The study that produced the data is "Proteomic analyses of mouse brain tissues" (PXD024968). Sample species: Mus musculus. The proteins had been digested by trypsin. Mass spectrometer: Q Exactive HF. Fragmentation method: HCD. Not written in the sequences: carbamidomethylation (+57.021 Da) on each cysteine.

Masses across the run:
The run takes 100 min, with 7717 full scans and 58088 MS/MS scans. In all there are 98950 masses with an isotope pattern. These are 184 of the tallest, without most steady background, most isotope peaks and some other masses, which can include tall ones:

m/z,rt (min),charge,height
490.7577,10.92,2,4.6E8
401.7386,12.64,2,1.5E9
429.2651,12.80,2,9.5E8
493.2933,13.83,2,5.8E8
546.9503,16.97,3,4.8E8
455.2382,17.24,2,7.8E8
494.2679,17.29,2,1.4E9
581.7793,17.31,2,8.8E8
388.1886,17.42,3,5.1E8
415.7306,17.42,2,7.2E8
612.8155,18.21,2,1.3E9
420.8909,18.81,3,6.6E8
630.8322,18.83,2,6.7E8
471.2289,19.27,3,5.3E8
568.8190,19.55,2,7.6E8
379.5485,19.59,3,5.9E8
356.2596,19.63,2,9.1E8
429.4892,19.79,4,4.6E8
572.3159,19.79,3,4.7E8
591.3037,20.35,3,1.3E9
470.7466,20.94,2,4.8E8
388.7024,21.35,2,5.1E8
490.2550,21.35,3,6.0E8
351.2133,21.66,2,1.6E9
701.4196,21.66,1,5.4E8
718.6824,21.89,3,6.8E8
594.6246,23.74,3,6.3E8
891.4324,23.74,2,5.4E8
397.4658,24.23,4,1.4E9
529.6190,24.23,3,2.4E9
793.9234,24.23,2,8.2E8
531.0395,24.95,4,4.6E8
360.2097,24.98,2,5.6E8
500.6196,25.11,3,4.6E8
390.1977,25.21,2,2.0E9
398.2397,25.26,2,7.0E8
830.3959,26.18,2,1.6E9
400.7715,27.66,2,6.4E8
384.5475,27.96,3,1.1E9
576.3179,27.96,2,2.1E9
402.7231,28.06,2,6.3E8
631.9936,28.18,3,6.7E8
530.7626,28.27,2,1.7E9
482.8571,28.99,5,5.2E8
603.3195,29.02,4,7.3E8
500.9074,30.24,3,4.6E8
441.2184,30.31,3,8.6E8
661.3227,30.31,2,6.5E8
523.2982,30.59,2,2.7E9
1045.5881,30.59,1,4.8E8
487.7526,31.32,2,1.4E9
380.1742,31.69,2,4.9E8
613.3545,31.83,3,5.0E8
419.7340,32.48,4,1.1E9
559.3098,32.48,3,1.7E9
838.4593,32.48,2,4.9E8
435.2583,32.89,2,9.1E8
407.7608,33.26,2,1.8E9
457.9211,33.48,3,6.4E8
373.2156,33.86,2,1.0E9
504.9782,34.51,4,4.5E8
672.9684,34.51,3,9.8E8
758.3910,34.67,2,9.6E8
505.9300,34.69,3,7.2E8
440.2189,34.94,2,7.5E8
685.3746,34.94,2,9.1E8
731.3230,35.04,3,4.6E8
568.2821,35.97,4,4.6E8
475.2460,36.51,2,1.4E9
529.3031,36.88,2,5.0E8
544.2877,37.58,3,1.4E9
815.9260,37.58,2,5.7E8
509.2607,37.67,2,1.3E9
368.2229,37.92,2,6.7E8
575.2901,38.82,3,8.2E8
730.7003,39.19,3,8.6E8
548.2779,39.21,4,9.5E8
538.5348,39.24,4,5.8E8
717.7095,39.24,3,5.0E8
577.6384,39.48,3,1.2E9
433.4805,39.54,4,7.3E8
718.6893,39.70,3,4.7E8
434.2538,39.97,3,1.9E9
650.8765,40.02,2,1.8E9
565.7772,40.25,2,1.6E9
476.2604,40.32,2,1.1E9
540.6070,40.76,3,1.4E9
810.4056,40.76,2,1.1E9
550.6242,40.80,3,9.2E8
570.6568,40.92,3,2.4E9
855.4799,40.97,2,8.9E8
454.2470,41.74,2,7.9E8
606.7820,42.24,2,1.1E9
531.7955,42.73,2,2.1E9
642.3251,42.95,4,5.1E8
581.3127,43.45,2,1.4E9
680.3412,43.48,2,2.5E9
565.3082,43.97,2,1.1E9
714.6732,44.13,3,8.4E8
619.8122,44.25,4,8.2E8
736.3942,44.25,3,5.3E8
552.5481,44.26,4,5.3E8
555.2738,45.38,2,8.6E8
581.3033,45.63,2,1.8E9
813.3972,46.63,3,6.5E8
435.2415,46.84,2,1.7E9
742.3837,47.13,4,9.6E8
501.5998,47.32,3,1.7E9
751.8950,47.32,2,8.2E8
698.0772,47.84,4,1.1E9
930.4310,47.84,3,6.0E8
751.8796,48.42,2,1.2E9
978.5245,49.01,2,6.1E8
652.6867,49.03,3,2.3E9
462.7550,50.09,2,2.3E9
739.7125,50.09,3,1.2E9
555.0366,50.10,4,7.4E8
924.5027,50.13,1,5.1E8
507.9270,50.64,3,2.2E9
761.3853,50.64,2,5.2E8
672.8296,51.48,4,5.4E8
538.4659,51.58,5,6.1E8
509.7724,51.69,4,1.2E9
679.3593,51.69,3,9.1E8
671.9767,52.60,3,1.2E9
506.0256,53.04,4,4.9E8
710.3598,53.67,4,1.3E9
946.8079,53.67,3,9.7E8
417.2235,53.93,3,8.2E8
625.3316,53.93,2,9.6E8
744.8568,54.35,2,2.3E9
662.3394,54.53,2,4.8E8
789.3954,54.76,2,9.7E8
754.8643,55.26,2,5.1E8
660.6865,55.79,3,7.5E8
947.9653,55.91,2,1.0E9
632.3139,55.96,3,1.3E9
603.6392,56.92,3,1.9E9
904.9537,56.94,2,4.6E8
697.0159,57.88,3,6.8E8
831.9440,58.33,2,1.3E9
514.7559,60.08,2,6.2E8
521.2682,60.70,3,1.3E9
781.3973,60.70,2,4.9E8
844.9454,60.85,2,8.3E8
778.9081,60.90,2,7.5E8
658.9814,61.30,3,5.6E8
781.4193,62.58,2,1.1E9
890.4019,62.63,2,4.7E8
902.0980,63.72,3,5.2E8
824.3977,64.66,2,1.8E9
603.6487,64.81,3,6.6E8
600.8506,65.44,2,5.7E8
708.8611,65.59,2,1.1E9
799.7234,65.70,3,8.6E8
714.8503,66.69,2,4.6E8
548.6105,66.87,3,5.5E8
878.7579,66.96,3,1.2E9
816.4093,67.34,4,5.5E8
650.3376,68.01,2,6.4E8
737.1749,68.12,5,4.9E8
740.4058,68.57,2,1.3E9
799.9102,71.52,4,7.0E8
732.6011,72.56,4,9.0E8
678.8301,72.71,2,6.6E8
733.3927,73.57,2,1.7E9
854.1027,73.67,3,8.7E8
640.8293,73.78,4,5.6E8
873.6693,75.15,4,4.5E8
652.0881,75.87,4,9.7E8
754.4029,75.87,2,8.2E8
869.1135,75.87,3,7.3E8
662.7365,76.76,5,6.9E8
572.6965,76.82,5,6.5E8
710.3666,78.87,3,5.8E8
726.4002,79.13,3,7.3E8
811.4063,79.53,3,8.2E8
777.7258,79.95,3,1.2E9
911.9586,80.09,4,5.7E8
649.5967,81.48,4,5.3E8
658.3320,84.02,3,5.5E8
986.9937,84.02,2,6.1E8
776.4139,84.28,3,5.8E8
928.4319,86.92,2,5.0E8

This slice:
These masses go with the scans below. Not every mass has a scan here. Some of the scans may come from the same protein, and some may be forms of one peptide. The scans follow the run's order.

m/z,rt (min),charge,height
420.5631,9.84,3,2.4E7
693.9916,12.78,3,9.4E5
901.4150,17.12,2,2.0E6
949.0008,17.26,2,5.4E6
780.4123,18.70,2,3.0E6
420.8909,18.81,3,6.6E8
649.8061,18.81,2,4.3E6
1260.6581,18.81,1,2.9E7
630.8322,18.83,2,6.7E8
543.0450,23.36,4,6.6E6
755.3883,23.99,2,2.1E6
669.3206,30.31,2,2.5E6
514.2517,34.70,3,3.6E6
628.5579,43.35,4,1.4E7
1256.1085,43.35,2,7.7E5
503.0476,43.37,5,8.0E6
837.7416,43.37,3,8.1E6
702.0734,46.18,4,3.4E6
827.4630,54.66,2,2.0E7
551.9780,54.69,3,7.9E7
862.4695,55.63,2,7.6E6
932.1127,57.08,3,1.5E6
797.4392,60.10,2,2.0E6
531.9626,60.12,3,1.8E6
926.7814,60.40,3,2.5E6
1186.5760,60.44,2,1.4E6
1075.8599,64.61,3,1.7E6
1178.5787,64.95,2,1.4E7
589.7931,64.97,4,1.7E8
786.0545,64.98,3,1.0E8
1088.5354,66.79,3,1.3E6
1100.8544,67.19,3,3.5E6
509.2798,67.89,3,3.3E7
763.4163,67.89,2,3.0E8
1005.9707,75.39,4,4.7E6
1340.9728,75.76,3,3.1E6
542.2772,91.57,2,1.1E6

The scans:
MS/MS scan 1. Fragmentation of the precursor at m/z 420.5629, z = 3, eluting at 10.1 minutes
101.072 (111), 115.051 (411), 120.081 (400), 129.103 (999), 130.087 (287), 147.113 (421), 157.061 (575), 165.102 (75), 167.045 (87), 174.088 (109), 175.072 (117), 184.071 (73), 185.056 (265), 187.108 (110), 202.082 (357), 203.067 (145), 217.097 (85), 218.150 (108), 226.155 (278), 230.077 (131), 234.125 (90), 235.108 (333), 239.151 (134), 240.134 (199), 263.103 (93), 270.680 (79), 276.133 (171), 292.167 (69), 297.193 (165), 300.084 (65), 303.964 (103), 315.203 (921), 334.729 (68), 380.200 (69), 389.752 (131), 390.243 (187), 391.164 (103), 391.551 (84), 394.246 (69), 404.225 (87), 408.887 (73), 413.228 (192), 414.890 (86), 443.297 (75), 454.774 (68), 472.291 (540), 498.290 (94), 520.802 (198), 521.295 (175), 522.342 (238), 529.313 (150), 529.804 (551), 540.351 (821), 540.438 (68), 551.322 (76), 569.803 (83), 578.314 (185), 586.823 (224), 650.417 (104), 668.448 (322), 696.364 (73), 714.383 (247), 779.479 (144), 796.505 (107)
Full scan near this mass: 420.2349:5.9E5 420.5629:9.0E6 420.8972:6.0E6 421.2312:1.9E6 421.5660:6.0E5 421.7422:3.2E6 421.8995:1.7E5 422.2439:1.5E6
Call: SNN(+0.98)FQKPKPAK
Estimated confidence: 90%
Alternative assignments: SN(+0.98)NFQKPKPAK (confidence 5%)
Protein: Myosin-4 (Myh4, Q5SX39) (or a close relative)
Fragment ions (top candidate): [(101.072, "Q immonium"), (120.081, "F immonium"), (129.103, "y1-18"), (130.087, "y1-17"), (147.113, "y1"), (174.088, "a2"), (184.071, "b2-18"), (185.056, "b2-17"), (202.082, "b2"), (218.150, "y2"), (226.155, "internal KP"), (230.077, "internal NN(+0.98)"), (235.108, "internal N(+0.98)F-28"), (263.103, "internal N(+0.98)F"), (270.680, "y5^2"), (276.133, "internal FQ"), (297.193, "y3-18"), (300.084, "b3-17"), (315.203, "y3"), (334.729, "y6^2"), (390.243, "y7-17^2"), (391.164, "internal N(+0.98)FQ"), (391.551, "y10^3"), (394.246, "internal PKPA"), (414.890, "precursor-17^3"), (443.297, "y4"), (472.291, "y8^2"), (521.295, "y9-17^2"), (529.804, "y9^2"), (540.351, "y5"), (578.314, "y10-17^2"), (586.823, "y10^2"), (668.448, "y6"), (779.479, "y7-17"), (796.505, "y7")]

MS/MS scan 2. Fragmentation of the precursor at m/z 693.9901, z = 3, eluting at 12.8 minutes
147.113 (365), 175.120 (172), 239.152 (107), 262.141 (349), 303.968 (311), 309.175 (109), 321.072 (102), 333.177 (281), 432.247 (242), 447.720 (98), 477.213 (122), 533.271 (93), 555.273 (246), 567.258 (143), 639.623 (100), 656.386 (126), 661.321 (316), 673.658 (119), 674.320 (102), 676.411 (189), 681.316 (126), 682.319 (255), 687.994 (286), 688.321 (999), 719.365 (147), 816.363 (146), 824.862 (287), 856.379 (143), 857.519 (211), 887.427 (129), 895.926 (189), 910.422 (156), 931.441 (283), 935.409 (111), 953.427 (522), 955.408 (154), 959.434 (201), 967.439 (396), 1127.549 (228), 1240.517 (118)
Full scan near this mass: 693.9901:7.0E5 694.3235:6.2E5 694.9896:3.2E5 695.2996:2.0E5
Call: QKQREEQAEPDGTEVADK and a sodium ion in place of a proton (+21.982 Da), position not fixed by the fragments
Estimated confidence: 40%
Protein: Myosin-4 (Myh4, Q5SX39) (or a close relative), if the peptide is right
Fragment ions: [(147.113, "y1"), (239.152, "b2-18"), (262.141, "y2"), (333.177, "y3"), (432.247, "y4"), (477.213, "y9^2"), (555.273, "b9-18^2"), (681.316, "b11^2"), (687.994, "precursor-18^3"), (688.321, "precursor-17^3"), (719.365, "y7"), (816.363, "b14-17^2"), (824.862, "b14^2"), (856.379, "y8"), (910.422, "b7-17"), (935.409, "y9-18"), (953.427, "y9"), (967.439, "b17^2"), (1127.549, "b9")]

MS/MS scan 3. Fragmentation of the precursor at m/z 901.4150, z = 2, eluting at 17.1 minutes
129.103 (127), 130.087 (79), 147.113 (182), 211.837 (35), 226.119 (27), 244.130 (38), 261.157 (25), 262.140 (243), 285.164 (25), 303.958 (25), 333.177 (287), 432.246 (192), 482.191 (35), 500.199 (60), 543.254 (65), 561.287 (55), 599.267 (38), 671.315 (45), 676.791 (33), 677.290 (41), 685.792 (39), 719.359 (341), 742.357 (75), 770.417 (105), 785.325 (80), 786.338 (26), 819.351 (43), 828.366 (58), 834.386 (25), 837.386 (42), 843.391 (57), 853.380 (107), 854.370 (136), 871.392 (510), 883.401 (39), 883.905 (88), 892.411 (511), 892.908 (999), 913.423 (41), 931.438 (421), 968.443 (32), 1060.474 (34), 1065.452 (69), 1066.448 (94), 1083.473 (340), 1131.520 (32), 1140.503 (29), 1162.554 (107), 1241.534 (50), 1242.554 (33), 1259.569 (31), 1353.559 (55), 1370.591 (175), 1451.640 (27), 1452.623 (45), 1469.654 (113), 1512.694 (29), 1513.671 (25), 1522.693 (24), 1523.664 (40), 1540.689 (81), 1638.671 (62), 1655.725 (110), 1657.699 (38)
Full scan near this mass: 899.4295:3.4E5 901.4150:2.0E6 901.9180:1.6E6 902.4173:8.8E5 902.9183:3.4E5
Call: QREEQAEPDGTEVADK
Estimated confidence: 99%
Protein: Myosin-4 (Myh4, Q5SX39) (or a close relative)
Fragment ions: [(129.103, "y1-18"), (130.087, "y1-17"), (147.113, "y1"), (244.130, "y2-18"), (262.140, "y2"), (285.164, "b2"), (333.177, "y3"), (432.246, "y4"), (500.199, "internal PDGTE"), (543.254, "b4"), (561.287, "y5"), (599.267, "internal PDGTEV"), (671.315, "b5"), (676.791, "b12-18^2"), (677.290, "b12-17^2"), (685.792, "b12^2"), (719.359, "y7"), (742.357, "b6"), (819.351, "b15-18^2"), (828.366, "b15^2"), (834.386, "y8"), (837.386, "y15^2"), (853.380, "b7-18"), (854.370, "b7-17"), (871.392, "b7"), (892.411, "precursor-18^2"), (892.908, "precursor-17^2"), (913.423, "y9-18"), (931.438, "y9"), (968.443, "b8"), (1060.474, "y10"), (1065.452, "b9-18"), (1066.448, "b9-17"), (1083.473, "b9"), (1131.520, "y11"), (1140.503, "b10"), (1241.534, "b11"), (1242.554, "y12-17"), (1259.569, "y12"), (1353.559, "b12-17"), (1370.591, "b12"), (1451.640, "b13-18"), (1452.623, "b13-17"), (1469.654, "b13"), (1512.694, "a14"), (1522.693, "b14-18"), (1523.664, "b14-17"), (1540.689, "b14"), (1655.725, "b15")]

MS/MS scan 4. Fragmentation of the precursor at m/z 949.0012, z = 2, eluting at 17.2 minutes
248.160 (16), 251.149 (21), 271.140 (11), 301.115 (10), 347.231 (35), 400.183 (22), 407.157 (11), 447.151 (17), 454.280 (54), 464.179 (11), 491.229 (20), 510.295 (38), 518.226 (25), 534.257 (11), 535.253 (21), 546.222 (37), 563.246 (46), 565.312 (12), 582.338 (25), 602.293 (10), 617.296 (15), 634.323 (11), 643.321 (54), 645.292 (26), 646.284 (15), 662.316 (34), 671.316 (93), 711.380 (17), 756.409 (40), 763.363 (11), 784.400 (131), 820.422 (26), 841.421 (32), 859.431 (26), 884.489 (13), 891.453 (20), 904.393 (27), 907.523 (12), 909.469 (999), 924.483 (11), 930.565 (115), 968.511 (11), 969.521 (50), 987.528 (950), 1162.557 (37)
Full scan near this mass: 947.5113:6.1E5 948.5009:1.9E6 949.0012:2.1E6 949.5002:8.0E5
Call: ALCYPRVKVGNEYVTK
Estimated confidence: 85%
Protein: Myosin-4 (Myh4, Q5SX39) (or a close relative)
Fragment ions: [(248.160, "y2"), (271.140, "internal VGN"), (301.115, "internal GNE"), (347.231, "y3"), (400.183, "internal VGNE"), (407.157, "internal NEY"), (464.179, "internal GNEY"), (510.295, "y4"), (891.453, "y8-18"), (909.469, "y8")]

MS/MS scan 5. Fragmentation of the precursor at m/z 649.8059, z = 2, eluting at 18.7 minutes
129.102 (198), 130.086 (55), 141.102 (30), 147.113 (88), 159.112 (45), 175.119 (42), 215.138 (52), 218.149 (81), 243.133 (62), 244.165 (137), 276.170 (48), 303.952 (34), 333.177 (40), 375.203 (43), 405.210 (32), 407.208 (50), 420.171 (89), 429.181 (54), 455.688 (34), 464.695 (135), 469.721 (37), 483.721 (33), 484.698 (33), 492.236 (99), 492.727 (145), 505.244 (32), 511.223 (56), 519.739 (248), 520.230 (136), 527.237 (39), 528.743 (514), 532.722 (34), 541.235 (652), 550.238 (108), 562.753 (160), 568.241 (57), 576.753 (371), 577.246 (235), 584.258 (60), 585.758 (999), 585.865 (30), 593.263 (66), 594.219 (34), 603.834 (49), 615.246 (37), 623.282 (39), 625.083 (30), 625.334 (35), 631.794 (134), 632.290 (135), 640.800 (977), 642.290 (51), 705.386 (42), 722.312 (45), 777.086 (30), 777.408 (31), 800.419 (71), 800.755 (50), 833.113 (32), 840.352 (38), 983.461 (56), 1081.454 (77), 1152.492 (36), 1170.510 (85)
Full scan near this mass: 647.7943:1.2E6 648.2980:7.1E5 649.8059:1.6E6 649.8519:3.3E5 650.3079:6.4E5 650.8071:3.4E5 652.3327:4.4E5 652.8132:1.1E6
Call: none found

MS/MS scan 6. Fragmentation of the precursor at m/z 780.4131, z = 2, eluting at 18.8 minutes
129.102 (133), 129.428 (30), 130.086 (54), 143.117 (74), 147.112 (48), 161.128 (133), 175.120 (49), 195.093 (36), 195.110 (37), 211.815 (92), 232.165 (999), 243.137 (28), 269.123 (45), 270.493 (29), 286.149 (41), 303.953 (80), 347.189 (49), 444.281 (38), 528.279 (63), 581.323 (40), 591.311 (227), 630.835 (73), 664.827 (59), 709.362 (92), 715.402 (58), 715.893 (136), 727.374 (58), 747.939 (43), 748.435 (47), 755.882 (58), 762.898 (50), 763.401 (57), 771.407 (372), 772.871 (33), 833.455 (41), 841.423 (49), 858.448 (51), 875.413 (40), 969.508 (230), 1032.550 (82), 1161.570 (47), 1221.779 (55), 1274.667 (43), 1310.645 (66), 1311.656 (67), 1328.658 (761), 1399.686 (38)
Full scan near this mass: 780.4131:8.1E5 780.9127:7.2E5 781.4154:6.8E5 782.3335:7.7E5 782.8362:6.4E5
Call: none found

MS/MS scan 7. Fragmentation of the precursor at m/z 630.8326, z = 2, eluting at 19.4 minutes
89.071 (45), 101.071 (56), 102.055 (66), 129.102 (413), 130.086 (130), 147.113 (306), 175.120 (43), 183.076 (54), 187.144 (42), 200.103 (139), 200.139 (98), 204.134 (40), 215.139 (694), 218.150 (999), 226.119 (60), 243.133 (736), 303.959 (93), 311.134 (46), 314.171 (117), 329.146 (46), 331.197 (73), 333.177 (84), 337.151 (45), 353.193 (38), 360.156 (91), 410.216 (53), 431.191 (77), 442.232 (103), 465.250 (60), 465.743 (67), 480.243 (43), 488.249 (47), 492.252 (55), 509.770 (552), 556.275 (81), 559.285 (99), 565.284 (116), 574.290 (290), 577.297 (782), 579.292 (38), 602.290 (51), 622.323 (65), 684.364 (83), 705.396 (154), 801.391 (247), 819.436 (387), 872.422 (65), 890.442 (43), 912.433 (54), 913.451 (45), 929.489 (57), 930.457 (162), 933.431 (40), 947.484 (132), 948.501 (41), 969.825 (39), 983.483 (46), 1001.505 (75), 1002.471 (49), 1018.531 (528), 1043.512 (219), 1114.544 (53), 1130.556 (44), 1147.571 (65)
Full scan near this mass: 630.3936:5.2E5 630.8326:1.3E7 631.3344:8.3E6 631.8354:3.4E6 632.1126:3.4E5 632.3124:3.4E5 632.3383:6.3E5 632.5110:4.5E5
Call: IEAQNKPFDAK
Estimated confidence: 99%
Protein: Myosin-4 (Myh4, Q5SX39) (or a close relative)
Fragment ions: [(101.071, "Q immonium"), (102.055, "E immonium"), (129.102, "y1-18"), (130.086, "y1-17"), (147.113, "y1"), (200.103, "internal AQ"), (200.139, "y2-18"), (215.139, "a2"), (218.150, "y2"), (243.133, "b2"), (311.134, "internal EAQ-18"), (314.171, "b3"), (329.146, "internal EAQ"), (333.177, "y3"), (360.156, "internal PFD"), (410.216, "y7^2"), (431.191, "internal PFDA"), (442.232, "b4"), (465.250, "y8-18^2"), (465.743, "y8-17^2"), (480.243, "y4"), (488.249, "internal KPFD"), (509.770, "y9^2"), (556.275, "b5"), (559.285, "y5-18"), (565.284, "y10-18^2"), (574.290, "y10^2"), (577.297, "y5"), (622.323, "precursor-17^2"), (684.364, "b6"), (705.396, "y6"), (819.436, "y7"), (929.489, "y8-18"), (930.457, "y8-17"), (947.484, "y8"), (1001.505, "y9-17"), (1018.531, "y9"), (1043.512, "b9"), (1114.544, "b10"), (1130.556, "y10-17"), (1147.571, "y10")]

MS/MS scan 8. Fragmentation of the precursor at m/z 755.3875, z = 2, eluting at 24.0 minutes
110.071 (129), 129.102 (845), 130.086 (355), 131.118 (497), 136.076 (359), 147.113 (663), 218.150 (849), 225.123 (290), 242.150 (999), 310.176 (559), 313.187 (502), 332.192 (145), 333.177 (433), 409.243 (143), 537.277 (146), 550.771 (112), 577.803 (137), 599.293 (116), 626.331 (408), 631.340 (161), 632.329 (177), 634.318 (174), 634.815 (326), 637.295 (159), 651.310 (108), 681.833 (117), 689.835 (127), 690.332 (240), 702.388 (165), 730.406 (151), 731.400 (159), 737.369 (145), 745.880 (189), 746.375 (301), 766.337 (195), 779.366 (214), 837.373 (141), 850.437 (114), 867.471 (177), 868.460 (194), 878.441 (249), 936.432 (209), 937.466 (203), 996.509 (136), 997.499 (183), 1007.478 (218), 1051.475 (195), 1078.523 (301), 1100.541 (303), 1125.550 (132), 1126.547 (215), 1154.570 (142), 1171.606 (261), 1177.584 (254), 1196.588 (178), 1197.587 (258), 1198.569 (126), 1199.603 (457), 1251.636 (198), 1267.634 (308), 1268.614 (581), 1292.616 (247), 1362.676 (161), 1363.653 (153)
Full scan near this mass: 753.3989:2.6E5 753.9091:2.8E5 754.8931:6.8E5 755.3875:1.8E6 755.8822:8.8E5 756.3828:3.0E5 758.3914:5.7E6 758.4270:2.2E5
Call: KQQHELNEAKER
Estimated confidence: 75%
Protein: a variant or close relative of Myosin-4 (Myh4, Q5SX39), if the peptide is right
Fragment ions: [(110.071, "H immonium"), (632.329, "y5"), (651.310, "b5"), (746.375, "y6"), (878.441, "b7"), (1007.478, "b8"), (1078.523, "b9"), (1125.550, "y9"), (1363.653, "y11-18")]

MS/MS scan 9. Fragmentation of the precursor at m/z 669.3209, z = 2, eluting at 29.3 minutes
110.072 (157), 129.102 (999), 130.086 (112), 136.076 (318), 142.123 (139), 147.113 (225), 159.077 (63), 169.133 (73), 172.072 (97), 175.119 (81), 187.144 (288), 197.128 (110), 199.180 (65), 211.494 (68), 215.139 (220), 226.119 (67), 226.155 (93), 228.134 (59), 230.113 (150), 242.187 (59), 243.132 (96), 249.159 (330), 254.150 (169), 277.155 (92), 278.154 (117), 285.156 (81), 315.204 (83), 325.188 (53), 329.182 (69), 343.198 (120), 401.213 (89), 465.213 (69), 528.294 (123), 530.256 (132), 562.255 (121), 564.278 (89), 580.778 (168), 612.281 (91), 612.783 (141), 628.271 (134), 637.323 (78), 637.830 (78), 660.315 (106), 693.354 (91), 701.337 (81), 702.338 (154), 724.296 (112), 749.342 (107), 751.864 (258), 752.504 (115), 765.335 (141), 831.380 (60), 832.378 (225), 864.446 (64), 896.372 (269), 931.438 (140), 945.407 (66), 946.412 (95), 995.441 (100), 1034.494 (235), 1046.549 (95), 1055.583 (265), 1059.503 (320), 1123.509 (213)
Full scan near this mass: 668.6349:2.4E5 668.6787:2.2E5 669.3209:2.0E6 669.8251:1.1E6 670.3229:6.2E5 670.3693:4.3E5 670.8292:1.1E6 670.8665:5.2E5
Call: LTGAVMHYGNM(+15.99)K
Estimated confidence: 70%
Alternative assignments: LTGAVM(+15.99)HYGNMK (confidence 30%)
Protein: Myosin-4 (Myh4, Q5SX39) (or a close relative)
Fragment ions (top candidate): [(110.072, "H immonium"), (129.102, "y1-18"), (130.086, "y1-17"), (136.076, "Y immonium"), (147.113, "y1"), (187.144, "a2"), (197.128, "b2-18"), (215.139, "b2"), (228.134, "internal GAV"), (230.113, "internal TGA"), (254.150, "b3-18"), (315.204, "a4"), (325.188, "b4-18"), (329.182, "internal TGAV"), (343.198, "b4"), (401.213, "y4-64"), (465.213, "y4"), (530.256, "y10-64^2"), (562.255, "y10^2"), (564.278, "y5-64"), (580.778, "y11-64^2"), (612.783, "y11^2"), (628.271, "y5"), (637.323, "precursor-64^2"), (637.830, "precursor-64^2+i"), (660.315, "precursor-18^2"), (701.337, "y6-64"), (765.335, "y6"), (832.378, "y7-64"), (896.372, "y7"), (995.441, "y8"), (1059.503, "y10-64"), (1123.509, "y10")]

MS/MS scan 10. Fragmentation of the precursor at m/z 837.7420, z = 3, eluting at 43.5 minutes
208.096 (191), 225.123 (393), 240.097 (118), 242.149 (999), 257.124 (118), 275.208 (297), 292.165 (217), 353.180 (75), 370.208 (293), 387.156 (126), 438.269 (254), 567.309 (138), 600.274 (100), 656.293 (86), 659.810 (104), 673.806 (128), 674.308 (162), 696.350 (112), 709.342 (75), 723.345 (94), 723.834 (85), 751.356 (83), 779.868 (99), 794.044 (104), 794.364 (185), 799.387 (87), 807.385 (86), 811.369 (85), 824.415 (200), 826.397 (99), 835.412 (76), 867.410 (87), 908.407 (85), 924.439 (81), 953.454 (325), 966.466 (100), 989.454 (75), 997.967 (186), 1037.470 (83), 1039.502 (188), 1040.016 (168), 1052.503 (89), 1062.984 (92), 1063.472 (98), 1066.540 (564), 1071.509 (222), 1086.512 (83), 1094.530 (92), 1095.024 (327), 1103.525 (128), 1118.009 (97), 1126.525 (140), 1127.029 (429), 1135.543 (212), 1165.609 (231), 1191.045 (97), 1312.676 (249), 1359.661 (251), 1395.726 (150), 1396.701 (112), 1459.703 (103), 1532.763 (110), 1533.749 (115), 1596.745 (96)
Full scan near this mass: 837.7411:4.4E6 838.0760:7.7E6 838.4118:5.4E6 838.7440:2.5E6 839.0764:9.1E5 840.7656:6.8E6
Call: LQQFFNHHM(+15.99)FVLEQEEYKK
Estimated confidence: 99%
Protein: Myosin-4 (Myh4, Q5SX39) (or a close relative)
Fragment ions: [(225.123, "b2-17"), (242.149, "b2"), (257.124, "internal QQ"), (275.208, "y2"), (292.165, "internal YK"), (353.180, "b3-17"), (370.208, "b3"), (438.269, "y3"), (567.309, "y4"), (600.274, "b9^2"), (673.806, "b10^2"), (674.308, "b10^2+i"), (696.350, "y5"), (723.345, "b11^2"), (807.385, "y6-17"), (824.415, "y6"), (835.412, "b13-18^2"), (867.410, "y13^2"), (924.439, "y14^2"), (953.454, "y7"), (989.454, "y15-17^2"), (997.967, "y15^2"), (1037.470, "b16^2"), (1039.502, "y16-64^2"), (1052.503, "b8"), (1062.984, "y16-17^2"), (1066.540, "y8"), (1071.509, "y16^2"), (1126.525, "y17-18^2"), (1127.029, "y17-17^2"), (1135.543, "y17^2"), (1165.609, "y9"), (1191.045, "y18-17^2"), (1312.676, "y10"), (1459.703, "y11"), (1532.763, "y12-64"), (1596.745, "y12")]

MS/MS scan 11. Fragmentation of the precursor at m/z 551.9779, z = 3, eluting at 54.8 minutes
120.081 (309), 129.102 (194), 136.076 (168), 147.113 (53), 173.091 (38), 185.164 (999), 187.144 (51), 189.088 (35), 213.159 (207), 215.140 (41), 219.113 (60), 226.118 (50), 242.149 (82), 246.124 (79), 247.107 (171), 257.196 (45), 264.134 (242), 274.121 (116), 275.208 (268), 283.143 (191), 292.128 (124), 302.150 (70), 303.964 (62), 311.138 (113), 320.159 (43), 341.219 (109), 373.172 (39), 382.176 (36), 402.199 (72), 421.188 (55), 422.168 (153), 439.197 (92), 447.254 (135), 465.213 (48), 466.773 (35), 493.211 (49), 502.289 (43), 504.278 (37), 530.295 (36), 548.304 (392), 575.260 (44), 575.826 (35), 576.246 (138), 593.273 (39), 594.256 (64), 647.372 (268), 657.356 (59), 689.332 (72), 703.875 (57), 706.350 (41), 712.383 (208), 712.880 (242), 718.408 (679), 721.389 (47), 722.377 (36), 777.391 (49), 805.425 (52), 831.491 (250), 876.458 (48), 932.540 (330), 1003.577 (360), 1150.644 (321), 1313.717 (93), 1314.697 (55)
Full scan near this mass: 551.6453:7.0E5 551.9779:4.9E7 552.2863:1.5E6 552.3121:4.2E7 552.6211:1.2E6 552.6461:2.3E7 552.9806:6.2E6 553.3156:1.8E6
Call: VIQYFATIAVTGDKK
Estimated confidence: 99%
Protein: Myosin-4 (Myh4, Q5SX39) (or a close relative)
Fragment ions: [(120.081, "F immonium"), (129.102, "y1-18"), (136.076, "Y immonium"), (147.113, "y1"), (173.091, "internal AT"), (185.164, "a2"), (187.144, "internal TI-28"), (213.159, "b2"), (215.140, "internal TI"), (219.113, "internal FA"), (242.149, "internal IQ"), (257.196, "y2-18"), (264.134, "internal QY-28"), (275.208, "y2"), (283.143, "internal YF-28"), (292.128, "internal QY"), (302.150, "internal FAT-18"), (311.138, "internal YF"), (320.159, "internal FAT"), (341.219, "b3"), (373.172, "internal VTGD"), (382.176, "internal YFA"), (402.199, "internal TGDK"), (439.197, "internal QYF"), (447.254, "y4"), (466.773, "y9^2"), (502.289, "y10^2"), (504.278, "b4"), (530.295, "y5-18"), (548.304, "y5"), (575.826, "y11^2"), (647.372, "y6"), (657.356, "y12^2"), (712.383, "y13-18^2"), (712.880, "y13-17^2"), (718.408, "y7"), (721.389, "y13^2"), (805.425, "b7-18"), (831.491, "y8"), (932.540, "y9"), (1003.577, "y10"), (1150.644, "y11"), (1313.717, "y12")]

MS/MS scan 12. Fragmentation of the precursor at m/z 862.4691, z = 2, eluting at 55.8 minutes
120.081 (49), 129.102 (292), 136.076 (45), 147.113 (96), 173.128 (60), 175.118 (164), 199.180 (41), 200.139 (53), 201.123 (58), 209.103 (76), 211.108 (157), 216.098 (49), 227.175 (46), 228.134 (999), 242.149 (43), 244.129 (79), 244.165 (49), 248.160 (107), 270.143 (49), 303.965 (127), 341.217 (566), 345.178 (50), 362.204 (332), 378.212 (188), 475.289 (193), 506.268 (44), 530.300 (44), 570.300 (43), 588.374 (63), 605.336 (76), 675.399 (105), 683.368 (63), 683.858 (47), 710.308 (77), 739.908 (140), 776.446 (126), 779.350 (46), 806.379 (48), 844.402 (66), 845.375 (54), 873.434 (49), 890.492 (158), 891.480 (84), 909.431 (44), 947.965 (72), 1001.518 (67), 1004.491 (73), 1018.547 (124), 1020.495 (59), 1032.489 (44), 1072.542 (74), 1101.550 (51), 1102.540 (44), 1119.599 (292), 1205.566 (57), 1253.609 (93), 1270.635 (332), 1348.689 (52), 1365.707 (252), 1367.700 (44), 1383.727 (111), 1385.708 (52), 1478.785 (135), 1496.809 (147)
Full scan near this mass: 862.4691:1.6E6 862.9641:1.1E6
Call: VQLLHS(+27.99)QNTSLINTK
Estimated confidence: 85%
Protein: a variant or close relative of Myosin-4 (Myh4, Q5SX39)
Fragment ions: [(129.102, "y1-18"), (147.113, "y1"), (173.128, "internal SL-28"), (199.180, "internal LL-28"), (200.139, "a2"), (201.123, "internal SL"), (211.108, "b2-17"), (216.098, "internal NT"), (227.175, "internal LL"), (228.134, "b2"), (242.149, "internal QL"), (248.160, "y2"), (341.217, "b3"), (345.178, "y3-17"), (362.204, "y3"), (475.289, "y4"), (588.374, "y5"), (675.399, "y6"), (683.368, "y12-18^2"), (683.858, "y12-17^2"), (739.908, "y13-18^2"), (776.446, "y7"), (890.492, "y8"), (1001.518, "y9-17"), (1018.547, "y9"), (1253.609, "y11-17"), (1270.635, "y11"), (1365.707, "y12-18"), (1383.727, "y12"), (1478.785, "y13-18"), (1496.809, "y13")]

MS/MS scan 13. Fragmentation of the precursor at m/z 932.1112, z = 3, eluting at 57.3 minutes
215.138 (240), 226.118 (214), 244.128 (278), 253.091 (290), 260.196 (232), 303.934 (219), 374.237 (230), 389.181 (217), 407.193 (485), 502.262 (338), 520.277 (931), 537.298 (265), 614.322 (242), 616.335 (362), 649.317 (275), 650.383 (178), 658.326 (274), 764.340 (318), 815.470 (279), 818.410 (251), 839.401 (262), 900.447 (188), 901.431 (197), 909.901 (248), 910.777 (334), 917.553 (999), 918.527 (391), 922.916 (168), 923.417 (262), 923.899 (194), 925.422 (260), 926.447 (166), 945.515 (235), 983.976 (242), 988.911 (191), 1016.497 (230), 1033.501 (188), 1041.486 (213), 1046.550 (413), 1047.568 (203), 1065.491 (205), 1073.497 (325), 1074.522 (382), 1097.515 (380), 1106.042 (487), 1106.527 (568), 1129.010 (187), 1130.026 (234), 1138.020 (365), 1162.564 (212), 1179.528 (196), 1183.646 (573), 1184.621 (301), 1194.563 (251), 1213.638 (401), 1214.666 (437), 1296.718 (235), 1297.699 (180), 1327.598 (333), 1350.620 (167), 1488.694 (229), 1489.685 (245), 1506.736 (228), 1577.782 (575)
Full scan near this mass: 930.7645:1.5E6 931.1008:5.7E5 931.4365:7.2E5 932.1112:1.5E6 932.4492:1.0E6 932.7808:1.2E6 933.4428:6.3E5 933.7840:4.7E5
Call: YDKIEDM(+15.99)AM(+15.99)MTHLHEPAVLYNLK
Estimated confidence: 40%
Alternative assignments: YDKIEDM(+15.99)AMM(+15.99)THLHEPAVLYNLK (confidence 30%); YDKIEDMAM(+15.99)M(+15.99)THLHEPAVLYNLK (confidence 30%)
Protein: Myosin-4 (Myh4, Q5SX39) (or a close relative)
Fragment ions (top candidate): [(260.196, "y2"), (374.237, "y3"), (389.181, "b3-18"), (407.193, "b3"), (502.262, "b4-18"), (520.277, "b4"), (537.298, "y4"), (649.317, "b5"), (650.383, "y5"), (764.340, "b6"), (910.777, "precursor-64^3"), (917.553, "y8"), (926.447, "precursor-17^3"), (1073.497, "y18^2"), (1129.010, "y19-18^2"), (1138.020, "y19^2"), (1162.564, "y20-64^2"), (1183.646, "y10"), (1194.563, "y20^2"), (1296.718, "y11")]

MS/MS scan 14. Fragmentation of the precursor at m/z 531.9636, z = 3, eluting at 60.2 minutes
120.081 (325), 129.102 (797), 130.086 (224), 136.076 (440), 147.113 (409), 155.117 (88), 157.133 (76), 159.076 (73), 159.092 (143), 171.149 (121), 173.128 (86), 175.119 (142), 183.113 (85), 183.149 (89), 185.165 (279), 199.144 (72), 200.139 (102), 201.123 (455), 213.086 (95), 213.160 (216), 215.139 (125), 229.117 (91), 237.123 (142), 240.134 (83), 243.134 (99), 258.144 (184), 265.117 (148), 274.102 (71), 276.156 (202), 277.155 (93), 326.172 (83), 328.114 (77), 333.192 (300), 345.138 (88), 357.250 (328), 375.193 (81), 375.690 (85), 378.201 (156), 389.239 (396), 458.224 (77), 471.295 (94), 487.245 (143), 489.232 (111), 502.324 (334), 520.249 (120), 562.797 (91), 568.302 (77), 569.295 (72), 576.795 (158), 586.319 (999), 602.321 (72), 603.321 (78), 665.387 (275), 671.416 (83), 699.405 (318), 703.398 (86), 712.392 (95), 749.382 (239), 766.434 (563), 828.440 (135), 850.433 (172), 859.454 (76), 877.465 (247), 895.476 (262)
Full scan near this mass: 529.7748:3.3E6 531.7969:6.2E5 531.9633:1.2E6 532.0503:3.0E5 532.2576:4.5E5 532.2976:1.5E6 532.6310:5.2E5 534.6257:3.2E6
Call: KLASADIETYLLEK
Estimated confidence: 99%
Protein: Myosin-4 (Myh4, Q5SX39) (or a close relative)
Fragment ions: [(129.102, "y1-18"), (130.086, "y1-17"), (136.076, "Y immonium"), (147.113, "y1"), (159.076, "internal AS"), (201.123, "internal DI-28"), (215.139, "internal IE-28"), (229.117, "internal DI"), (237.123, "internal TY-28"), (243.134, "internal IE"), (258.144, "y2-18"), (265.117, "internal TY"), (274.102, "internal SAD"), (276.156, "y2"), (277.155, "internal YL"), (345.138, "internal ASAD"), (378.201, "internal TYL"), (389.239, "y3"), (471.295, "b5"), (502.324, "y4"), (568.302, "b6-18"), (569.295, "b6-17"), (586.319, "b6"), (603.321, "b11^2"), (665.387, "y5"), (699.405, "b7"), (766.434, "y6"), (828.440, "b8"), (877.465, "y7-18"), (895.476, "y7")]

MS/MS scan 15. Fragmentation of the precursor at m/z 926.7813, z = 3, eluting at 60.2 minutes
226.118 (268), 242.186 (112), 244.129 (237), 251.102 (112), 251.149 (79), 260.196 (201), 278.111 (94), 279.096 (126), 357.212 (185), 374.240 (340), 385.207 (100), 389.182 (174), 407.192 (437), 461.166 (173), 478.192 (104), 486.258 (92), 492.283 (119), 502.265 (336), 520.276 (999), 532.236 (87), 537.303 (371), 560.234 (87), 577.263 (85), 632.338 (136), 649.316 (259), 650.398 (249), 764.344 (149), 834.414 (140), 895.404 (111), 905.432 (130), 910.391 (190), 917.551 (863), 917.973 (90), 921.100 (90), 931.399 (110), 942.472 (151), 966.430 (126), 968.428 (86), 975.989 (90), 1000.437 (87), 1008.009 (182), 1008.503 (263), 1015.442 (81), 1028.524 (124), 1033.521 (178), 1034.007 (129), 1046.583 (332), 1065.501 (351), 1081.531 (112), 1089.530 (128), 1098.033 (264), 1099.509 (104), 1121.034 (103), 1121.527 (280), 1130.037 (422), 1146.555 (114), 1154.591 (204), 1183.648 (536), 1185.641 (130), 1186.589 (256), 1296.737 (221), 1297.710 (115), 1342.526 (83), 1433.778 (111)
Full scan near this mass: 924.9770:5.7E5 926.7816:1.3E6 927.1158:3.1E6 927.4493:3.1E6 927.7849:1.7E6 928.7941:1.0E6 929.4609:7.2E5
Call: YDKIEDMAM(+15.99)MTHLHEPAVLYNLK
Estimated confidence: 50%
Alternative assignments: YDKIEDMAMM(+15.99)THLHEPAVLYNLK (confidence 45%)
Protein: Myosin-4 (Myh4, Q5SX39) (or a close relative)
Fragment ions (top candidate): [(242.186, "y2-18"), (244.129, "internal DK"), (251.102, "a2"), (251.149, "internal HL"), (260.196, "y2"), (279.096, "b2"), (357.212, "y3-17"), (374.240, "y3"), (389.182, "b3-18"), (407.192, "b3"), (486.258, "internal DKIE"), (492.283, "a4"), (502.265, "b4-18"), (520.276, "b4"), (537.303, "y4"), (649.316, "b5"), (650.398, "y5"), (764.344, "b6"), (895.404, "b7"), (917.551, "y8"), (921.100, "precursor-17^3"), (931.399, "b15^2"), (942.472, "y16^2"), (966.430, "b8"), (1008.009, "y17^2"), (1008.503, "y17^2+i"), (1015.442, "b17^2"), (1046.583, "y9"), (1065.501, "y18^2"), (1098.033, "y19-64^2"), (1121.034, "y19-18^2"), (1121.527, "b19^2"), (1130.037, "y19^2"), (1183.648, "y10"), (1186.589, "y20^2"), (1296.737, "y11"), (1433.778, "y12")]

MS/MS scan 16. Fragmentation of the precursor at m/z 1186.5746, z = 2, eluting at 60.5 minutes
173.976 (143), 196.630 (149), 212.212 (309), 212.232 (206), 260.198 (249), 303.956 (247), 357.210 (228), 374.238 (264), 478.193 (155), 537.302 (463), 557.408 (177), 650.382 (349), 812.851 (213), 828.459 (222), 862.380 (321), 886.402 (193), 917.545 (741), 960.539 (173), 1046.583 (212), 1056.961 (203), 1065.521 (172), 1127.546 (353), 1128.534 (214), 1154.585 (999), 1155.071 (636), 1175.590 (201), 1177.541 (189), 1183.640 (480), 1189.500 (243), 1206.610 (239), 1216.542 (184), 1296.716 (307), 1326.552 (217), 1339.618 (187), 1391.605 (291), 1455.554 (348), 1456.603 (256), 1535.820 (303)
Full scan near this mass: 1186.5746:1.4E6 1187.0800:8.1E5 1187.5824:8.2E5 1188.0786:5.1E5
Call: IEDM(+15.99)AMMTHLHEPAVLYNLK
Estimated confidence: 35%
Alternative assignments: IEDMAMM(+15.99)THLHEPAVLYNLK (confidence 30%); IEDMAM(+15.99)MTHLHEPAVLYNLK (confidence 25%)
Protein: Myosin-4 (Myh4, Q5SX39) (or a close relative)
Fragment ions (top candidate): [(260.198, "y2"), (357.210, "y3-17"), (374.238, "y3"), (537.302, "y4"), (650.382, "y5"), (917.545, "y8"), (1046.583, "y9"), (1056.961, "b18^2"), (1065.521, "y18^2"), (1183.640, "y10"), (1189.500, "b10"), (1296.716, "y11"), (1326.552, "b11"), (1391.605, "b12-64")]

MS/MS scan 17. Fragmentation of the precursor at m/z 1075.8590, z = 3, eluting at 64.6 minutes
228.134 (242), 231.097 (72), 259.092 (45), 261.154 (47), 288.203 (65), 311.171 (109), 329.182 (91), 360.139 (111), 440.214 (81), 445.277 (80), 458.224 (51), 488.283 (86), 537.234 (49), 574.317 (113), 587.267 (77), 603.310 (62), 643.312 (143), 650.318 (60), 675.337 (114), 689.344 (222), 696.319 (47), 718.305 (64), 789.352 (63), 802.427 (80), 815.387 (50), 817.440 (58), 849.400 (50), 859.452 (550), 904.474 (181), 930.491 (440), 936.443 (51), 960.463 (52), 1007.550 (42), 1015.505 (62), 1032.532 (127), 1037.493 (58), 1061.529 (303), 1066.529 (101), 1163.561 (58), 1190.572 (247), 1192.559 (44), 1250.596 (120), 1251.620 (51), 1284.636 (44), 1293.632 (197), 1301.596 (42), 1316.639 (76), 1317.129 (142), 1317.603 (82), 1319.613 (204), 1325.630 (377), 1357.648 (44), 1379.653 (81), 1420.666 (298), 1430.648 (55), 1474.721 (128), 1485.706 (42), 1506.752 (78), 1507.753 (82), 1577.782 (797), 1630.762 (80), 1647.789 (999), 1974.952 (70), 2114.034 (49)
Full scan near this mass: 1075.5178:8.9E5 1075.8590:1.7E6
Call: SDLARELEEISERLEEASGATSAQIEM(+15.99)NK isolated at M+3
Estimated confidence: 60%
Protein: a variant or close relative of Myosin-4 (Myh4, Q5SX39), if the peptide is right
Fragment ions: [(261.154, "y2"), (537.234, "y4"), (650.318, "y5"), (936.443, "y8"), (1037.493, "y9")]

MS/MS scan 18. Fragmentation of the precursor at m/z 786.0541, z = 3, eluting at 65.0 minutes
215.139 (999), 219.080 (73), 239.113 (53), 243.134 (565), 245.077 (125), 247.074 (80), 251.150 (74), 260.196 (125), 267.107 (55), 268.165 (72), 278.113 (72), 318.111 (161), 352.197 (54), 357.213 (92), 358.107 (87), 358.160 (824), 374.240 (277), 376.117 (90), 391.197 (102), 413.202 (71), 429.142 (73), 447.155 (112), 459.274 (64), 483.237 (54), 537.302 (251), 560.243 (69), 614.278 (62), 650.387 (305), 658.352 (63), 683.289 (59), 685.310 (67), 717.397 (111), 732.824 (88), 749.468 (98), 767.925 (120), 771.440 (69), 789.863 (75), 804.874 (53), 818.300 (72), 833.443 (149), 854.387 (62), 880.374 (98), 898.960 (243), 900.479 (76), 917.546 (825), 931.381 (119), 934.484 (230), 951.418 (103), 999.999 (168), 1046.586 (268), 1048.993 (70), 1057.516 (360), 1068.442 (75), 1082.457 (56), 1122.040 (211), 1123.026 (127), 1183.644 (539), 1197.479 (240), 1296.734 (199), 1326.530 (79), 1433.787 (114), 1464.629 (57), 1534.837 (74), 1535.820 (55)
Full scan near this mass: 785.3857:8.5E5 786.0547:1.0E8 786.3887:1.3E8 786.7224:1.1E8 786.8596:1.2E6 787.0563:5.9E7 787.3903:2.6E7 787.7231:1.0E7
Call: IEDMAMMTHLHEPAVLYNLK
Estimated confidence: 99%
Protein: Myosin-4 (Myh4, Q5SX39) (or a close relative)
Fragment ions: [(215.139, "a2"), (219.080, "internal DM-28"), (239.113, "internal TH"), (243.134, "b2"), (245.077, "internal ED"), (247.074, "internal DM"), (251.150, "internal HL"), (260.196, "y2"), (267.107, "internal HE"), (268.165, "internal PAV"), (278.113, "internal YN"), (318.111, "internal DMA"), (352.197, "internal THL"), (357.213, "y3-17"), (358.107, "internal EDM-18"), (358.160, "b3"), (374.240, "y3"), (376.117, "internal EDM"), (391.197, "internal LYN"), (447.155, "internal EDMA"), (459.274, "y8^2"), (483.237, "internal MTHL"), (537.302, "y4"), (560.243, "b5"), (650.387, "y5"), (658.352, "internal PAVLYN"), (717.397, "y12^2"), (767.925, "y13^2"), (833.443, "y14^2"), (898.960, "y15^2"), (917.546, "y8"), (934.484, "y16^2"), (999.999, "y17^2"), (1046.586, "y9"), (1048.993, "b18^2"), (1057.516, "y18^2"), (1122.040, "y19^2"), (1183.644, "y10"), (1296.734, "y11"), (1433.787, "y12"), (1534.837, "y13")]

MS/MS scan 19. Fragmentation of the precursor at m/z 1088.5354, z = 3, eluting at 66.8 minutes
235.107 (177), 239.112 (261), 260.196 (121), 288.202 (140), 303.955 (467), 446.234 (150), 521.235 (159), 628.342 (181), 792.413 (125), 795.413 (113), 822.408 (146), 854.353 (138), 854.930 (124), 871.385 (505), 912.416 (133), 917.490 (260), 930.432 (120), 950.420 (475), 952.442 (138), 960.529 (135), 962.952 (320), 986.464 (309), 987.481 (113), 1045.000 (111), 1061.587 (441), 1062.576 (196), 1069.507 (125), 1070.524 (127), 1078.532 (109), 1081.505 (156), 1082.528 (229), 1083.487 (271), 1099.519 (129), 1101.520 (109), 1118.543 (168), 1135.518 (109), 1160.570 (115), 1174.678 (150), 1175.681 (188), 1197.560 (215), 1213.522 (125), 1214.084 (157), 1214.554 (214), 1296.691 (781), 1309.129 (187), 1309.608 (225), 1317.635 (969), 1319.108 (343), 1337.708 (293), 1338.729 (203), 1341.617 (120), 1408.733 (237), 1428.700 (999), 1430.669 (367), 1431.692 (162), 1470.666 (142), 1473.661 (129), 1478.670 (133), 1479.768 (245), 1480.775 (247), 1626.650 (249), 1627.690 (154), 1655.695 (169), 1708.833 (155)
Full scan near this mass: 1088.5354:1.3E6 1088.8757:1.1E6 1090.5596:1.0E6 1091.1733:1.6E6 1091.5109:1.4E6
Call: QREEQAEPDGTEVADKAAYLTSLNSADLLK isolated at M+1
Estimated confidence: 50%
Protein: Myosin-4 (Myh4, Q5SX39), if the peptide is right
Fragment ions: [(260.196, "y2"), (854.353, "b7-17"), (871.385, "b7"), (950.420, "b8-18"), (960.529, "y9"), (1061.587, "y10"), (1082.528, "precursor-17^3"), (1083.487, "b9"), (1101.520, "b20^2"), (1174.678, "y11"), (1175.681, "y11+i"), (1309.129, "b24^2"), (1337.708, "y12"), (1655.695, "b15")]

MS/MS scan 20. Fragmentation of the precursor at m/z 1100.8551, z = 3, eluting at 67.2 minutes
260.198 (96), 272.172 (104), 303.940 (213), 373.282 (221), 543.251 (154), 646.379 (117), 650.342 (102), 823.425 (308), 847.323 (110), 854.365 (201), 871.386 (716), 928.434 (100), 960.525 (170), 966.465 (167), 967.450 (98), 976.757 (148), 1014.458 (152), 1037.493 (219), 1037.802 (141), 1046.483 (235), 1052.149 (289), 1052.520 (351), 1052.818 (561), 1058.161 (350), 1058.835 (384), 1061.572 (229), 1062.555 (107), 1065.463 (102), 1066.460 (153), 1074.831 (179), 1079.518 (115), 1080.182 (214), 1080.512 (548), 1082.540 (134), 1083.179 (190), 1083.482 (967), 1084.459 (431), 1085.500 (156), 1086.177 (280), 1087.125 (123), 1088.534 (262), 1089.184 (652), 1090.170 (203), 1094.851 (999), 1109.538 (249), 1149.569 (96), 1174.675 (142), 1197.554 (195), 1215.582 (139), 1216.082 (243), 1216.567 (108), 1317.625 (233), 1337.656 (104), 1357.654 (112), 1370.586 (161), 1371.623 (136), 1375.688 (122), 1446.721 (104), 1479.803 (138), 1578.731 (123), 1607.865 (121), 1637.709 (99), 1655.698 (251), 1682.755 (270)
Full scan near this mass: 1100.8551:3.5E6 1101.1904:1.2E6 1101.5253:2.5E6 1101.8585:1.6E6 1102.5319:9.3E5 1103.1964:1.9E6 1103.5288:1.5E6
Call: no confident match

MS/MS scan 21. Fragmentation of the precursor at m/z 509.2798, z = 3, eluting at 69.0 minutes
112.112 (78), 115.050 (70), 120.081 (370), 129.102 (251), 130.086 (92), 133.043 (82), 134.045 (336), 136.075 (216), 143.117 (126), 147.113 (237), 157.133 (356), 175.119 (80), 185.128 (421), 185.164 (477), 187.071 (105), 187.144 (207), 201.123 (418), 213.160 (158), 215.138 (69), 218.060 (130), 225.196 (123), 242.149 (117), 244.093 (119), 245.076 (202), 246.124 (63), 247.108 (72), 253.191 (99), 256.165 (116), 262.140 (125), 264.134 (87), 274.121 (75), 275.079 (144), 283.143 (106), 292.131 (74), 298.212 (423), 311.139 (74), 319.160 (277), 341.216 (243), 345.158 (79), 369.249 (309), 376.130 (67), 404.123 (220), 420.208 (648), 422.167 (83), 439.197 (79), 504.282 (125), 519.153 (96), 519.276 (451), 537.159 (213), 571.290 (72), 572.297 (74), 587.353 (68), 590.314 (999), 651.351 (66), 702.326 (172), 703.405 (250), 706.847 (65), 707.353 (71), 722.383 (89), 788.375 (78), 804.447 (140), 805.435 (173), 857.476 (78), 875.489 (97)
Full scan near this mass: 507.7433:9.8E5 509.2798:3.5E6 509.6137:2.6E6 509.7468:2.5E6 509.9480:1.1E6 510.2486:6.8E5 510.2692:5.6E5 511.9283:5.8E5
Against scan 11, the neutral mass is about 128.09 Da lighter. Shared peaks include that scan's b2, b3, b4 and y1. Moved by the same mass: that scan's y4 to 319.160 (y3 here), y5 to 420.208 (y4 here), y6 to 519.276 (y5 here), y7 to 590.314 (y6 here), y8 to 703.405 (y7 here).
Call: VIQYFATIAVTGDK
Estimated confidence: 99%
Protein: Myosin-4 (Myh4, Q5SX39) (or a close relative)
Fragment ions: [(120.081, "F immonium"), (129.102, "y1-18"), (130.086, "y1-17"), (136.075, "Y immonium"), (147.113, "y1"), (157.133, "internal IA-28"), (185.128, "internal IA"), (185.164, "a2"), (187.144, "internal TI-28"), (201.123, "internal VT"), (213.160, "b2"), (215.138, "internal TI"), (242.149, "internal IQ"), (262.140, "y2"), (264.134, "internal QY-28"), (283.143, "internal YF-28"), (292.131, "internal QY"), (311.139, "internal YF"), (319.160, "y3"), (341.216, "b3"), (420.208, "y4"), (439.197, "internal QYF"), (504.282, "b4"), (519.276, "y5"), (572.297, "y6-18"), (590.314, "y6"), (651.351, "b5"), (703.405, "y7"), (722.383, "b6"), (804.447, "y8"), (857.476, "y9-18"), (875.489, "y9")]

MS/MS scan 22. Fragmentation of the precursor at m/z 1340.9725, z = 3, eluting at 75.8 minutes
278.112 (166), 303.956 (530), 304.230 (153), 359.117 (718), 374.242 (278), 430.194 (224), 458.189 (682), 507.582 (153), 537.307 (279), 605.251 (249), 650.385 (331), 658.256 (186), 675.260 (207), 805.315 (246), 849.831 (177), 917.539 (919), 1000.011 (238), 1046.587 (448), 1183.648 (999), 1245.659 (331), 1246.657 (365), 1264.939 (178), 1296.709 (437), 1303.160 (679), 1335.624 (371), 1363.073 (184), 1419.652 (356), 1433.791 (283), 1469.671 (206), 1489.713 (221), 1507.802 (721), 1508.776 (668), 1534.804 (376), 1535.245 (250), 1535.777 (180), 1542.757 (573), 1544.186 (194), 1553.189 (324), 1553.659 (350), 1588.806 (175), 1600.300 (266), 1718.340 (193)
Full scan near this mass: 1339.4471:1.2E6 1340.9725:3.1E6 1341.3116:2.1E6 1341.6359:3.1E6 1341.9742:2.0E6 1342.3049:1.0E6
Against scan 18, the neutral mass is about 1664.76 Da heavier. The peaks in common include scan 18's y4, y5, y8, y9, y10, y11, y12 and y17^2.
Call: DDQVFSMNPPKYDKIEDMAMMTHLHEPAVLYNLK
Estimated confidence: 90%
Protein: Myosin-4 (Myh4, Q5SX39)
Fragment ions: [(278.112, "internal YN"), (359.117, "b3"), (374.242, "y3"), (430.194, "a4"), (458.189, "b4"), (537.307, "y4"), (605.251, "b5"), (650.385, "y5"), (675.260, "b6-17"), (805.315, "b7-18"), (917.539, "y8"), (1000.011, "y17^2"), (1046.587, "y9"), (1183.648, "y10"), (1296.709, "y11"), (1363.073, "b23^2"), (1419.652, "b24^2"), (1433.791, "y12"), (1542.757, "y26^2"), (1544.186, "b26-17^2")]

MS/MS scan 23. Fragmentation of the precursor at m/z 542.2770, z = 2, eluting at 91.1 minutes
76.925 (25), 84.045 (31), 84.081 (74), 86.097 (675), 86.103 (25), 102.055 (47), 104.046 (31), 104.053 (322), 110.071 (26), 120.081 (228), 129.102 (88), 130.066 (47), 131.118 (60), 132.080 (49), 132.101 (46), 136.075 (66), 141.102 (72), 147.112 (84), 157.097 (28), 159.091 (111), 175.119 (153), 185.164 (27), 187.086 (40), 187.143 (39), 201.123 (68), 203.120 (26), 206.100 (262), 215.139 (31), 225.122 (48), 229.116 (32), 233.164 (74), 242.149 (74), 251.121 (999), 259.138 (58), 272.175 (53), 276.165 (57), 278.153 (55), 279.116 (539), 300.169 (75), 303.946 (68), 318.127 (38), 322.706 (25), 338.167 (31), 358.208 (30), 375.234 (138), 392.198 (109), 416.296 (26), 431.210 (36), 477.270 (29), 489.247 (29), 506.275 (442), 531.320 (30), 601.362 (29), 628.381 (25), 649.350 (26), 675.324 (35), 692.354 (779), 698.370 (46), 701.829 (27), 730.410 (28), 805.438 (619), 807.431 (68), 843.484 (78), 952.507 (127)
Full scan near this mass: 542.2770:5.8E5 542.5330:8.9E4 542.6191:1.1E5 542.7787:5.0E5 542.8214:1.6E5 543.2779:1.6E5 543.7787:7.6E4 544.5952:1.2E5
Call: MFLWMVTR
Estimated confidence: 99%
Protein: Myosin-4 (Myh4, Q5SX39) (or a close relative)
Fragment ions: [(86.097, "L/I immonium"), (104.053, "M immonium"), (120.081, "F immonium"), (159.091, "W immonium"), (175.119, "y1"), (201.123, "internal VT"), (251.121, "a2"), (259.138, "y2-17"), (272.175, "internal LW-28"), (276.165, "y2"), (279.116, "b2"), (300.169, "internal LW"), (318.127, "internal WM"), (338.167, "y5-17^2"), (358.208, "y3-17"), (375.234, "y3"), (392.198, "b3"), (431.210, "internal LWM"), (489.247, "y4-17"), (506.275, "y4"), (675.324, "y5-17"), (692.354, "y5"), (805.438, "y6"), (952.507, "y7")]

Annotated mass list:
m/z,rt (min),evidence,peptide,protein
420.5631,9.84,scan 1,SNN(+0.98)FQKPKPAK (site uncertain),Myh4 (or a close relative)
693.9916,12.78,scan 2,"QKQREEQAEPDGTEVADK and a sodium ion in place of a proton (+21.982 Da), position not fixed by the fragments (only a guess)","Myh4 (or a close relative), if the peptide is right"
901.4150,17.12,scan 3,QREEQAEPDGTEVADK,Myh4 (or a close relative)
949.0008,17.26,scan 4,ALCYPRVKVGNEYVTK,Myh4 (or a close relative)
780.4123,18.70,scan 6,unknown,-
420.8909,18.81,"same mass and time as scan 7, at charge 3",IEAQNKPFDAK,Myh4 (or a close relative)
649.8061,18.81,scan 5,unknown,-
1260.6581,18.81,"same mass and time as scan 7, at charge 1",IEAQNKPFDAK,Myh4 (or a close relative)
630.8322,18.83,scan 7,IEAQNKPFDAK,Myh4 (or a close relative)
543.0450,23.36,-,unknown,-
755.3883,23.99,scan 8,KQQHELNEAKER (uncertain),"a variant or close relative of Myh4, if the peptide is right"
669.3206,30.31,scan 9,LTGAVMHYGNM(+15.99)K (site uncertain),Myh4 (or a close relative)
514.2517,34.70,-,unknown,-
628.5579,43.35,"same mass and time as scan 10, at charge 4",LQQFFNHHM(+15.99)FVLEQEEYKK,Myh4 (or a close relative)
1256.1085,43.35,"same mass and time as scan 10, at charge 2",LQQFFNHHM(+15.99)FVLEQEEYKK,Myh4 (or a close relative)
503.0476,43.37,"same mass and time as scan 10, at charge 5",LQQFFNHHM(+15.99)FVLEQEEYKK,Myh4 (or a close relative)
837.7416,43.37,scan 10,LQQFFNHHM(+15.99)FVLEQEEYKK,Myh4 (or a close relative)
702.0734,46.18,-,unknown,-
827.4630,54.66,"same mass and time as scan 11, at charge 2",VIQYFATIAVTGDKK,Myh4 (or a close relative)
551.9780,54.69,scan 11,VIQYFATIAVTGDKK,Myh4 (or a close relative)
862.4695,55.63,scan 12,VQLLHS(+27.99)QNTSLINTK,a variant or close relative of Myh4
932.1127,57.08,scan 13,YDKIEDM(+15.99)AM(+15.99)MTHLHEPAVLYNLK (site uncertain),Myh4 (or a close relative)
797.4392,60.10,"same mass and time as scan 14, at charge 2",KLASADIETYLLEK,Myh4 (or a close relative)
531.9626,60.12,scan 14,KLASADIETYLLEK,Myh4 (or a close relative)
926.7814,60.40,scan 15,YDKIEDMAM(+15.99)MTHLHEPAVLYNLK (site uncertain),Myh4 (or a close relative)
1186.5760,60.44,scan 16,IEDM(+15.99)AMMTHLHEPAVLYNLK (site uncertain),Myh4 (or a close relative)
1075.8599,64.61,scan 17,SDLARELEEISERLEEASGATSAQIEM(+15.99)NK isolated at M+3 (uncertain),"a variant or close relative of Myh4, if the peptide is right"
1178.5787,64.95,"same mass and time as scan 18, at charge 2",IEDMAMMTHLHEPAVLYNLK,Myh4 (or a close relative)
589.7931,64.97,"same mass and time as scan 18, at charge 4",IEDMAMMTHLHEPAVLYNLK,Myh4 (or a close relative)
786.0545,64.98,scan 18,IEDMAMMTHLHEPAVLYNLK,Myh4 (or a close relative)
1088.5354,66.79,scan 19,QREEQAEPDGTEVADKAAYLTSLNSADLLK isolated at M+1 (uncertain),"Myh4, if the peptide is right"
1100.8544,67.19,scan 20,unknown,-
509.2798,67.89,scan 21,VIQYFATIAVTGDK,Myh4 (or a close relative)
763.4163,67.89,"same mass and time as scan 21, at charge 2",VIQYFATIAVTGDK,Myh4 (or a close relative)
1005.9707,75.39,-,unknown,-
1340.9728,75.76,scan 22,DDQVFSMNPPKYDKIEDMAMMTHLHEPAVLYNLK,Myh4
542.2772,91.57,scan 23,MFLWMVTR,Myh4 (or a close relative)

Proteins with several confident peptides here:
- Scans 1, 3, 4, 7, 9, 10, 11, 12, 13, 14, 15, 16, 18, 21, 22 and 23: 14 peptides of Myosin-4 (Myh4, Q5SX39) or of its close relatives. Scans 2, 8, 17 and 19 may belong here too.